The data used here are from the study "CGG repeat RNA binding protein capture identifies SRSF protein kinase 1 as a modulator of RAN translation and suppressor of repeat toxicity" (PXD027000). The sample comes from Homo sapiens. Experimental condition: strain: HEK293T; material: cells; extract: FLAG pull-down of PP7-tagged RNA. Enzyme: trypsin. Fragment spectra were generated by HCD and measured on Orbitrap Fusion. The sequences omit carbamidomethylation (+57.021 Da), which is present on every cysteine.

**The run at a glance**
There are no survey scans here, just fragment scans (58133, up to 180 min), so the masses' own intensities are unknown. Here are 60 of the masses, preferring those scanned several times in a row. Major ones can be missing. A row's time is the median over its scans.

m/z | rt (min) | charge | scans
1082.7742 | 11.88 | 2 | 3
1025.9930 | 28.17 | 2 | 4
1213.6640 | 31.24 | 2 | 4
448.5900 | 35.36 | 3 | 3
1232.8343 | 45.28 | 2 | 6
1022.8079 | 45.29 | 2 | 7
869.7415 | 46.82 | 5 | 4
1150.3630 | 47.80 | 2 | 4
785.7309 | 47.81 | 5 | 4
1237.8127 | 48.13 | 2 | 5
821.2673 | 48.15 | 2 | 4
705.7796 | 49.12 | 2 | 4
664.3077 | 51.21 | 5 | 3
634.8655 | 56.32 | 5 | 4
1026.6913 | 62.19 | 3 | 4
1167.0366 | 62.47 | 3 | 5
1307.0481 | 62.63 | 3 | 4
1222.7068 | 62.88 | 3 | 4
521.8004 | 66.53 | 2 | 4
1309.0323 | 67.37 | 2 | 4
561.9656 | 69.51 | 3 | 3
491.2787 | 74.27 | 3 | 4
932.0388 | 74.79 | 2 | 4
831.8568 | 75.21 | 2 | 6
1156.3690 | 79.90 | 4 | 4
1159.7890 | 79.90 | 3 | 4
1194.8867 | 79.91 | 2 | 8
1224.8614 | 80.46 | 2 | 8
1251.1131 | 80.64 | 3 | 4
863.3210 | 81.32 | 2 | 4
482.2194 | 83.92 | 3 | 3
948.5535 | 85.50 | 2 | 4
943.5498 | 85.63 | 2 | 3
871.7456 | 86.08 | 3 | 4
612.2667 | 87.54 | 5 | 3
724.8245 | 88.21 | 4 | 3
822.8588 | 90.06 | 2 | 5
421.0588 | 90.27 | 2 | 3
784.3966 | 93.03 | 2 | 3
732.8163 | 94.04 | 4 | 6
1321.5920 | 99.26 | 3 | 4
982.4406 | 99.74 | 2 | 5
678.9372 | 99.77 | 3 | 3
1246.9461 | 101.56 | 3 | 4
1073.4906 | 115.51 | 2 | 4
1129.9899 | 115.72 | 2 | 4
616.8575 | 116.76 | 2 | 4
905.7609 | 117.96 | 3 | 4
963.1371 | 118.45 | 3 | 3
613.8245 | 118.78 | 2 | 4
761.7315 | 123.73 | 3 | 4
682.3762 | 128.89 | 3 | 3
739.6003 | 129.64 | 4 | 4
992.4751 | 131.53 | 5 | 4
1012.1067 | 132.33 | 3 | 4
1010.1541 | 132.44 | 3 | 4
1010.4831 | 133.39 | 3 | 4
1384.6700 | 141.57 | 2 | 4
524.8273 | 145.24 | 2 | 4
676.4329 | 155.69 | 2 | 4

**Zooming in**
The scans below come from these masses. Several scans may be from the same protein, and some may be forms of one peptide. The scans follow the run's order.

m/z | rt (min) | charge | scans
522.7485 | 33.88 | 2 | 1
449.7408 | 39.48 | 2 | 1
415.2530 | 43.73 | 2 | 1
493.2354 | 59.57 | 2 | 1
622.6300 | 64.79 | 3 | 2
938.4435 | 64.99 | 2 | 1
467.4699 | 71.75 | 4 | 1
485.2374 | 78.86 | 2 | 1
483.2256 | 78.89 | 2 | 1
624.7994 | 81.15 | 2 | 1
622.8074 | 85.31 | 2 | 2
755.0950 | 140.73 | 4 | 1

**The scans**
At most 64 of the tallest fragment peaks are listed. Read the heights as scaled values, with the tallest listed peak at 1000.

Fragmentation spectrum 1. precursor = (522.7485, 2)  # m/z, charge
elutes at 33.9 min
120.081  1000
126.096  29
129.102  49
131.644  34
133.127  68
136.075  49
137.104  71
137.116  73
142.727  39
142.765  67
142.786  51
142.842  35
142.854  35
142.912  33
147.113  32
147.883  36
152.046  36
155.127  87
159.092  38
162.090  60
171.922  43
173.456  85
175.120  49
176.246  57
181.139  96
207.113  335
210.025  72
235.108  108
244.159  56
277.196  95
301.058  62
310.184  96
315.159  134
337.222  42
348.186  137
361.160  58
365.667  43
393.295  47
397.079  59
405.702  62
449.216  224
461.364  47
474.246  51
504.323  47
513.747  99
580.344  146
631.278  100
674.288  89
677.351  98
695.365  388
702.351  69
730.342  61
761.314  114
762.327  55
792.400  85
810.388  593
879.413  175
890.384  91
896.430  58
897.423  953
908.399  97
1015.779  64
Peak assignments:
120.081  imm. F
137.116  y1-H2O
155.127  y1
207.113  a2
235.108  b2
315.159  y2
348.186  y5++
365.667  b6++
405.702  y6++
449.216  y7++
513.747  precursor-H2O++
580.344  y4
631.278  b5
677.351  y5-H2O
695.365  y5
702.351  a6
730.342  b6
810.388  y6
879.413  y7-H2O
890.384  b7
897.423  y7
Candidate sequences:
* FSDDR[Label:13C(6)15N(4)]VCK[Label:13C(6)15N(2)] - firm, 99%
Source protein: Putative RNA-binding protein Luc7-like 2 (LUC7L2, Q9Y383)

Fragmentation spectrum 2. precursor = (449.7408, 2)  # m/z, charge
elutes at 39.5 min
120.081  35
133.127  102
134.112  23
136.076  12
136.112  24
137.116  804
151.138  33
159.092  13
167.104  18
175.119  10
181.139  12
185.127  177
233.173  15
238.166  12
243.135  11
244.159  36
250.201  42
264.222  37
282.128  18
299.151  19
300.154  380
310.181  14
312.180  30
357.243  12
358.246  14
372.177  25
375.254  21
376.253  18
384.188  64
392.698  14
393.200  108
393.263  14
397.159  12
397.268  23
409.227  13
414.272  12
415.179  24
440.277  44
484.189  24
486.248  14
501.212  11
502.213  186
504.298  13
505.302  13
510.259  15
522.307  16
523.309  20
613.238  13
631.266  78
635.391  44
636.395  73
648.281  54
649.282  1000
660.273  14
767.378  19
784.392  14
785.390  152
Peak assignments:
120.081  imm. F
185.127  y1
233.173  b2-NH3
250.201  b2
300.154  y2
393.200  y6++
397.268  b3
415.179  y3
502.213  y4
631.266  y5-H2O
649.282  y5
767.378  y6-H2O
785.390  y6
Candidate sequences:
* IK[Label:13C(6)15N(2)]FSDDR[Label:13C(6)15N(4)] - firm, 99%
Source protein: Putative RNA-binding protein Luc7-like 2 (LUC7L2, Q9Y383)

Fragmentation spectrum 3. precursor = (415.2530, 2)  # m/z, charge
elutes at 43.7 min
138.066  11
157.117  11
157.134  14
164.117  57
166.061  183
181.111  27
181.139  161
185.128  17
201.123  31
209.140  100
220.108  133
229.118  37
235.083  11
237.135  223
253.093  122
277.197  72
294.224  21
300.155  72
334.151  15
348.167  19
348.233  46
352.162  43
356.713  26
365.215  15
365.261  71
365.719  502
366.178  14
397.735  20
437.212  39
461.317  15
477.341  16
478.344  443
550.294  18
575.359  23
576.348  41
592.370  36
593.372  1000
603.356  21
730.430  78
Peak assignments:
157.134  internal LA-CO
181.139  y1
185.128  internal LA
201.123  internal DL-CO
209.140  a2
229.118  internal DL
237.135  b2
253.093  internal HD
277.197  y2-NH3
294.224  y2
300.155  internal DLA
334.151  b3-H2O
348.233  y3-NH3
352.162  b3
356.713  y6-H2O++
365.261  y3
365.719  y6++
366.178  internal HDL
437.212  internal HDLA
461.317  y4-NH3
478.344  y4
575.359  y5-H2O
576.348  y5-NH3
593.372  y5
730.430  y6
Candidate sequences:
* VHDLALR[Label:13C(6)] - firm, 99%
Source protein: Putative RNA-binding protein Luc7-like 2 (LUC7L2, Q9Y383)

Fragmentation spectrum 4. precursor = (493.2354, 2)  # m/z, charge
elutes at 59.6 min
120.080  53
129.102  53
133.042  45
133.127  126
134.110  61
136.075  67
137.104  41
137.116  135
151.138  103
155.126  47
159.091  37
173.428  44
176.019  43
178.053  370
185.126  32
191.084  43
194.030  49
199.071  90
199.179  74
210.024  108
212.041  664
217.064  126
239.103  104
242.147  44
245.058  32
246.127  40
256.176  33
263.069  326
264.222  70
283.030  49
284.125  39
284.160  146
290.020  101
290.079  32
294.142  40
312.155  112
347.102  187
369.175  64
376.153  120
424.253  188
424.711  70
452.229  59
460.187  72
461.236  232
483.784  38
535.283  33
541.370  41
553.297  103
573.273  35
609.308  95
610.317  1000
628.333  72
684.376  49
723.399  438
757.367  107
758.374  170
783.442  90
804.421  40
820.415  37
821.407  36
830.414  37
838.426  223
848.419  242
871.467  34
Peak assignments:
133.042  imm. C(cam)
133.127  y1-H2O
134.110  y1-NH3
151.138  y1
199.071  b2-CH4SO
245.058  b2-H2O
263.069  b2
264.222  y2
312.155  b3-CH4SO
347.102  internal GEC
369.175  b4-CH4SO
376.153  b3
424.253  y3
460.187  internal LGEC
461.236  precursor-CH4SO++
535.283  y4-H2O
553.297  y4
610.317  y5
723.399  y6
820.415  y7-H2O
821.407  y7-NH3
838.426  y7
Candidate sequences:
* M[Oxidation]DLGECLK[Label:2H(4)] - firm, 99%
Source protein: Putative RNA-binding protein Luc7-like 2 (LUC7L2, Q9Y383)

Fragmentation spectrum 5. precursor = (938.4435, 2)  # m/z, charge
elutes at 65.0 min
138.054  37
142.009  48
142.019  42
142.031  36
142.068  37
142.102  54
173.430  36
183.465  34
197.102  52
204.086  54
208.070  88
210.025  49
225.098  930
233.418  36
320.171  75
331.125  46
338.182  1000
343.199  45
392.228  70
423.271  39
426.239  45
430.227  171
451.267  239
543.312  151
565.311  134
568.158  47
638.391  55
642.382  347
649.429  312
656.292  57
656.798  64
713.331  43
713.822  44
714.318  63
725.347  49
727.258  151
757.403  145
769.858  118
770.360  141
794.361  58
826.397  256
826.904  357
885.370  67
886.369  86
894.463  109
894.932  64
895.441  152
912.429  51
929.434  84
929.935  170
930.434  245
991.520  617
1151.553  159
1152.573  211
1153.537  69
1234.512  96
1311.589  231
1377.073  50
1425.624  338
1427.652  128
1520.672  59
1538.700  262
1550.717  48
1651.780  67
Peak assignments:
197.102  a2
225.098  b2
320.171  b3-H2O
338.182  b3
343.199  y3
423.271  a4
430.227  y4
451.267  b4
543.312  y5
565.311  b5
642.382  y6
656.292  y11++
656.798  y11++ isotope
725.347  b6
757.403  y7
769.858  y13++
770.360  y13++ isotope
826.397  y14++
826.904  y14++ isotope
885.370  b7
894.463  y8
894.932  y15++
929.434  precursor-H2O++
929.935  precursor-NH3++
930.434  precursor-NH3++ isotope
991.520  y9
1151.553  y10
1234.512  b10
1311.589  y11
1425.624  y12
1520.672  y13-H2O
1538.700  y13
1651.780  y14
Candidate sequences:
* SHLLNCCPHDVLSGTR[Label:13C(6)15N(4)] - firm, 99%
Source protein: Putative RNA-binding protein Luc7-like 2 (LUC7L2, Q9Y383)

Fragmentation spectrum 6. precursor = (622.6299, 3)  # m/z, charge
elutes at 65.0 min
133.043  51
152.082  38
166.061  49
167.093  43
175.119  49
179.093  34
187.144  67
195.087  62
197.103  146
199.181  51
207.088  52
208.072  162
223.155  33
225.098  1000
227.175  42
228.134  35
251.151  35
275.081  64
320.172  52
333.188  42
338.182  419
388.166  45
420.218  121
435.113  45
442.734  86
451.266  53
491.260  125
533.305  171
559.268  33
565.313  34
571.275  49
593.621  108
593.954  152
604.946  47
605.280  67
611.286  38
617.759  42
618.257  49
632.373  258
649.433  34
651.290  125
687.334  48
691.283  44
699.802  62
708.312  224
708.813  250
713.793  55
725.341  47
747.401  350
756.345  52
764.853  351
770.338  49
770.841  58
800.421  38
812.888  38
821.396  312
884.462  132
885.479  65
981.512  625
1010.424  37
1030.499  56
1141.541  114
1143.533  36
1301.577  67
Compared with scan 5, this peptide measures about 10.00 Da lighter. The peaks in common include scan 5's b2, b3, b4, b5 and b6. Moved by the same mass: that scan's y3 to 333.188, y4 to 420.218, y5 to 533.305, y6 to 632.373, y7 to 747.401.
Peak assignments:
133.043  imm. C(cam)
175.119  y1
197.103  a2
199.181  internal LL-CO
207.088  b2-H2O
223.155  internal HL-CO
225.098  b2
227.175  internal LL
228.134  internal LN
251.151  internal HL
275.081  internal NC
320.172  b3-H2O
333.188  y3
338.182  b3
388.166  internal LNC
420.218  y4
435.113  internal NCC
442.734  y8++
451.266  b4
491.260  y9++
533.305  y5
565.313  b5
571.275  y10++
593.621  y15+++
593.954  y15+++ isotope
617.759  b10++
618.257  b10++ isotope
632.373  y6
651.290  y11++
699.802  y12-NH3++
708.312  y12++
708.813  y12++ isotope
725.341  b6
747.401  y7
756.345  y13-NH3++
764.853  y13++
812.888  y14-NH3++
821.396  y14++
884.462  y8
981.512  y9
1141.541  y10
1301.577  y11
Candidate sequences:
* SHLLNCCPHDVLSGTR - firm, 99%
Source protein: Putative RNA-binding protein Luc7-like 2 (LUC7L2, Q9Y383)

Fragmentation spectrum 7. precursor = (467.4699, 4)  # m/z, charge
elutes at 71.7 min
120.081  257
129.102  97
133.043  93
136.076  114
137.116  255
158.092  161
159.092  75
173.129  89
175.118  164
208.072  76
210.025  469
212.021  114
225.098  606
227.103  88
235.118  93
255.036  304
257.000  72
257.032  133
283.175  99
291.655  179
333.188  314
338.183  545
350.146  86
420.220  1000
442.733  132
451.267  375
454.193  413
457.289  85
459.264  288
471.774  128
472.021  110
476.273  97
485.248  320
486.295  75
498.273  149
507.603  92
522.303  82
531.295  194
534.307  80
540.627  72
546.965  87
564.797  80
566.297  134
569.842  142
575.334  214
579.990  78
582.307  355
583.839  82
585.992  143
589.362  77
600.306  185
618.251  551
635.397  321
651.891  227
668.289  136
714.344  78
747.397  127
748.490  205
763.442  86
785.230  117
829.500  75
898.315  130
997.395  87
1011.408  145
Against scan 6, this peptide measures about 0.98 Da heavier. Shared peaks include scan 6's b2, b3, b4, y1, y3, y4, y7 and y8++. Moved by the same mass, divided by the ion's charge: scan 6's b5 to 566.297, b10++ to 618.251.
Peak assignments:
133.043  imm. C(cam)
158.092  y1-NH3
175.118  y1
225.098  b2
333.188  y3
338.183  b3
350.146  internal PHD
420.220  y4
442.733  y8++
451.267  b4
566.297  b5
618.251  b10++
747.397  y7
Candidate sequences:
* SHLLN[Deamidated]CCPHDVLSGTR - firm, 98%
Source protein: Putative RNA-binding protein Luc7-like 2 (LUC7L2, Q9Y383)

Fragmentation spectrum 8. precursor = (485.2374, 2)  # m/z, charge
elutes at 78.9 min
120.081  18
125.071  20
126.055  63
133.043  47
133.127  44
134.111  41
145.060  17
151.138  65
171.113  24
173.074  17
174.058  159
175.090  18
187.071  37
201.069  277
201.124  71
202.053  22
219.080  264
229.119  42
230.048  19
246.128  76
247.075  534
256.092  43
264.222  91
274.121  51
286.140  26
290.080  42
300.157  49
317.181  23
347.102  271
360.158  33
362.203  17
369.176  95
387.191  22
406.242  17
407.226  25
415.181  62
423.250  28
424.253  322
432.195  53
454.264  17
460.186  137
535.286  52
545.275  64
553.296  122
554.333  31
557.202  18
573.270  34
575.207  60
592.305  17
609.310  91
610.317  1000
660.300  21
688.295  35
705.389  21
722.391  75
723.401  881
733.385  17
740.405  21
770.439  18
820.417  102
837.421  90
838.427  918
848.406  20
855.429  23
Compared with scan 4, this peptide measures about 16.00 Da lighter. Recurring here: that scan's y1, y2, y3, y4, y5, y6 and y7. Moved by the same mass: scan 4's b2 to 247.075, b3 to 360.158.
Peak assignments:
133.043  imm. C(cam)
133.127  y1-H2O
134.111  y1-NH3
151.138  y1
171.113  internal LG
187.071  internal GE
201.124  internal DL-CO
219.080  a2
229.119  internal DL
246.128  internal CL-CO
247.075  b2
264.222  y2
274.121  internal CL
286.140  internal DLG
290.080  internal EC
300.157  internal LGE
347.102  internal GEC
360.158  b3
362.203  y6++
406.242  y3-H2O
407.226  y3-NH3
415.181  internal DLGE
424.253  y3
460.186  internal LGEC
535.286  y4-H2O
553.296  y4
592.305  y5-H2O
610.317  y5
705.389  y6-H2O
723.401  y6
820.417  y7-H2O
838.427  y7
Candidate sequences:
* MDLGECLK[Label:2H(4)] - firm, 99%
Source protein: Putative RNA-binding protein Luc7-like 2 (LUC7L2, Q9Y383)

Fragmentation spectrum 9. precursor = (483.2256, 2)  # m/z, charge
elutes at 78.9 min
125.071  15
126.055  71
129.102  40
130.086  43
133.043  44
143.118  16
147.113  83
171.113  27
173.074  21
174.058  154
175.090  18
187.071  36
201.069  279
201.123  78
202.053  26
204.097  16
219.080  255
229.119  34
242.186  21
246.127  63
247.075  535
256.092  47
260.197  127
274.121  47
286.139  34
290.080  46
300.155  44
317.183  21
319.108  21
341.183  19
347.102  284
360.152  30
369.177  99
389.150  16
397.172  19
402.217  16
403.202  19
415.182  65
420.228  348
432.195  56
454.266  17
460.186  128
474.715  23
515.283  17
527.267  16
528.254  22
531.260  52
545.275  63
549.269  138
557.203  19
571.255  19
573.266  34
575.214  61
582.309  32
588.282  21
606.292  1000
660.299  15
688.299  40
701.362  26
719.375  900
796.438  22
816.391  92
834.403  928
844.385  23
Compared with scan 8, this peptide measures about 4.02 Da lighter. Shared peaks include that scan's b2. Moved by the same mass: that scan's y1 to 147.113, y2 to 260.197, y3 to 420.228, y4 to 549.269, y5 to 606.292.
Peak assignments:
129.102  y1-H2O
130.086  y1-NH3
133.043  imm. C(cam)
143.118  internal LG-CO
147.113  y1
171.113  internal LG
187.071  internal GE
201.123  internal DL-CO
219.080  a2
229.119  internal DL
242.186  y2-H2O
246.127  internal CL-CO
247.075  b2
260.197  y2
274.121  internal CL
286.139  internal DLG
290.080  internal EC
300.155  internal LGE
347.102  internal GEC
402.217  y3-H2O
403.202  y3-NH3
415.182  internal DLGE
420.228  y3
460.186  internal LGEC
474.715  precursor-NH3++
531.260  y4-H2O
549.269  y4
588.282  y5-H2O
606.292  y5
701.362  y6-H2O
719.375  y6
816.391  y7-H2O
834.403  y7
Candidate sequences:
* MDLGECLK - firm, 99%
Source protein: Putative RNA-binding protein Luc7-like 2 (LUC7L2, Q9Y383)

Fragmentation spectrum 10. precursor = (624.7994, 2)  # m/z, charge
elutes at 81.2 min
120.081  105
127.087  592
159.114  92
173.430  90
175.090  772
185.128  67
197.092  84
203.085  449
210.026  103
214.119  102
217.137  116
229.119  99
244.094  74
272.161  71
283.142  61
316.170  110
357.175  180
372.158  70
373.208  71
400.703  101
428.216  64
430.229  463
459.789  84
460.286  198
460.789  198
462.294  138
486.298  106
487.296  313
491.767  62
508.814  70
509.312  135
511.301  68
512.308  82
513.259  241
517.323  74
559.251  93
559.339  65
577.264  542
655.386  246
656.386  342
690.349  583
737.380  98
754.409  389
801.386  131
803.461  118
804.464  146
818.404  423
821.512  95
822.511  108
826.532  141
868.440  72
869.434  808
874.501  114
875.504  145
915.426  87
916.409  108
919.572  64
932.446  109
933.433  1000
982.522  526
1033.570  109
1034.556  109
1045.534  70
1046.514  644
Peak assignments:
175.090  a2
185.128  y1
203.085  b2
229.119  internal LD
244.094  internal DQ
272.161  y2
316.170  b3
357.175  internal LDQ
373.208  y3
400.703  y7-H2O++
430.229  y4
559.251  b5
577.264  y5
690.349  y6
754.409  y7-CH4SO
801.386  y7-NH3
818.404  y7
869.434  y8-CH4SO
915.426  y8-H2O
916.409  y8-NH3
933.433  y8
982.522  y9-CH4SO
1046.514  y9
Candidate sequences:
* AMLDQLM[Oxidation]GTSR[Label:13C(6)15N(4)] - firm, 99%
Source protein: Putative RNA-binding protein Luc7-like 2 (LUC7L2, Q9Y383)

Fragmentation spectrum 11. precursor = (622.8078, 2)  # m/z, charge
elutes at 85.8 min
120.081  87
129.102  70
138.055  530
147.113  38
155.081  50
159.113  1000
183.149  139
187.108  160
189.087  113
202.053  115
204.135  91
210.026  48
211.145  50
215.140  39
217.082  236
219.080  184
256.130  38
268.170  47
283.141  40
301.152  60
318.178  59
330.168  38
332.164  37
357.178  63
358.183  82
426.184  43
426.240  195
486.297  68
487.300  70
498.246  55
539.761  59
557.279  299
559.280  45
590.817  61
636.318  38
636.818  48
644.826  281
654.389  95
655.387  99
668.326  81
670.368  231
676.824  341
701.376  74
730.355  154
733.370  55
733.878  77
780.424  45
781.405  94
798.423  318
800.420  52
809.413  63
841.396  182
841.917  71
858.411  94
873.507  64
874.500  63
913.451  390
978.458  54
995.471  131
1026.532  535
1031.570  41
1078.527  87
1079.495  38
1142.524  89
Peak assignments:
155.081  b2-CH4SO
219.080  b2
268.170  y2
332.164  b3
357.178  internal LDQ
426.240  y4
557.279  y5
670.368  y6
781.405  y7-NH3
798.423  y7
913.451  y8
1026.532  y9
Candidate sequences:
* AM[Oxidation]LDQLMGTSR[Label:13C(6)] - firm, 99%
Source protein: Putative RNA-binding protein Luc7-like 2 (LUC7L2, Q9Y383)

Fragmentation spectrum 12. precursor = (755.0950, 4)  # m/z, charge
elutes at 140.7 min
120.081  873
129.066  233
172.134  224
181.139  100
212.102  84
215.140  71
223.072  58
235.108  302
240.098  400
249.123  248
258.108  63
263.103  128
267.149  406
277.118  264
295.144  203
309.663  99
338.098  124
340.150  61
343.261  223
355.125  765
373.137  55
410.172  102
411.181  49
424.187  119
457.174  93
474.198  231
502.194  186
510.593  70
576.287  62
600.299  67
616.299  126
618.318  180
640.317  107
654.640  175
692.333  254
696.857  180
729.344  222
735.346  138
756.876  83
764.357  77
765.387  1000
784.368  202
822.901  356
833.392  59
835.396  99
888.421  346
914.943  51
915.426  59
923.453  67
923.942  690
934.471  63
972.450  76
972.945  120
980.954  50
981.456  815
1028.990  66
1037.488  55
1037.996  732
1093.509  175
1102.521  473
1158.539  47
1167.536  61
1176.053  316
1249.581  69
Peak assignments:
120.081  imm. F
172.134  y2++
181.139  y1
235.108  internal SF
240.098  b2-H2O
249.123  internal FE-CO
258.108  b2
263.103  internal DF
267.149  internal FF-CO
277.118  internal FE
295.144  internal FF
309.663  y4++
343.261  y2
355.125  b3-H2O
373.137  b3
410.172  internal DFF
424.187  internal FFE
502.194  b4-H2O
510.593  y12+++
576.287  y9++
616.299  y15+++
618.318  y4
640.317  y10++
654.640  y16+++
692.333  y17+++
696.857  y11++
735.346  y18+++
756.876  y12-NH3++
765.387  y12++
784.368  y19+++
822.901  y13++
833.392  y20+++
888.421  y14++
914.943  y15-H2O++
915.426  y15-NH3++
923.942  y15++
972.450  y16-H2O++
972.945  y16-NH3++
981.456  y16++
1028.990  y17-H2O++
1037.996  y17++
1093.509  y18-H2O++
1102.521  y18++
1167.536  y19-NH3++
1176.053  y19++
1249.581  y20++
Candidate sequences:
* EQDFFFELDAMDHLQSFIADCDR[Label:13C(6)]R[Label:13C(6)] - firm, 99%
Source protein: Putative RNA-binding protein Luc7-like 2 (LUC7L2, Q9Y383)

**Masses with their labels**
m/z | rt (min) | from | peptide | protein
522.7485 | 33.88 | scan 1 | FSDDR[Label:13C(6)15N(4)]VCK[Label:13C(6)15N(2)] | LUC7L2
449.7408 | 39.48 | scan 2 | IK[Label:13C(6)15N(2)]FSDDR[Label:13C(6)15N(4)] | LUC7L2
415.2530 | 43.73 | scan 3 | VHDLALR[Label:13C(6)] | LUC7L2
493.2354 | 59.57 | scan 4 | M[Oxidation]DLGECLK[Label:2H(4)] | LUC7L2
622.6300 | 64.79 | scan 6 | SHLLNCCPHDVLSGTR | LUC7L2
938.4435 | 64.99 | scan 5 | SHLLNCCPHDVLSGTR[Label:13C(6)15N(4)] | LUC7L2
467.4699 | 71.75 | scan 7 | SHLLN[Deamidated]CCPHDVLSGTR | LUC7L2
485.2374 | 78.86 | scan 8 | MDLGECLK[Label:2H(4)] | LUC7L2
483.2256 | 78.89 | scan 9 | MDLGECLK | LUC7L2
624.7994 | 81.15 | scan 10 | AMLDQLM[Oxidation]GTSR[Label:13C(6)15N(4)] | LUC7L2
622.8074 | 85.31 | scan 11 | AM[Oxidation]LDQLMGTSR[Label:13C(6)] | LUC7L2
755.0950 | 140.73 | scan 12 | EQDFFFELDAMDHLQSFIADCDR[Label:13C(6)]R[Label:13C(6)] | LUC7L2

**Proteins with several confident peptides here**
- Scans 1, 2, 3, 4, 5, 6, 7, 8, 9, 10, 11 and 12: 7 peptides of Putative RNA-binding protein Luc7-like 2 (LUC7L2, Q9Y383). These scans cover residues 9-19, 28-68 and 77-100 of its 392 residues.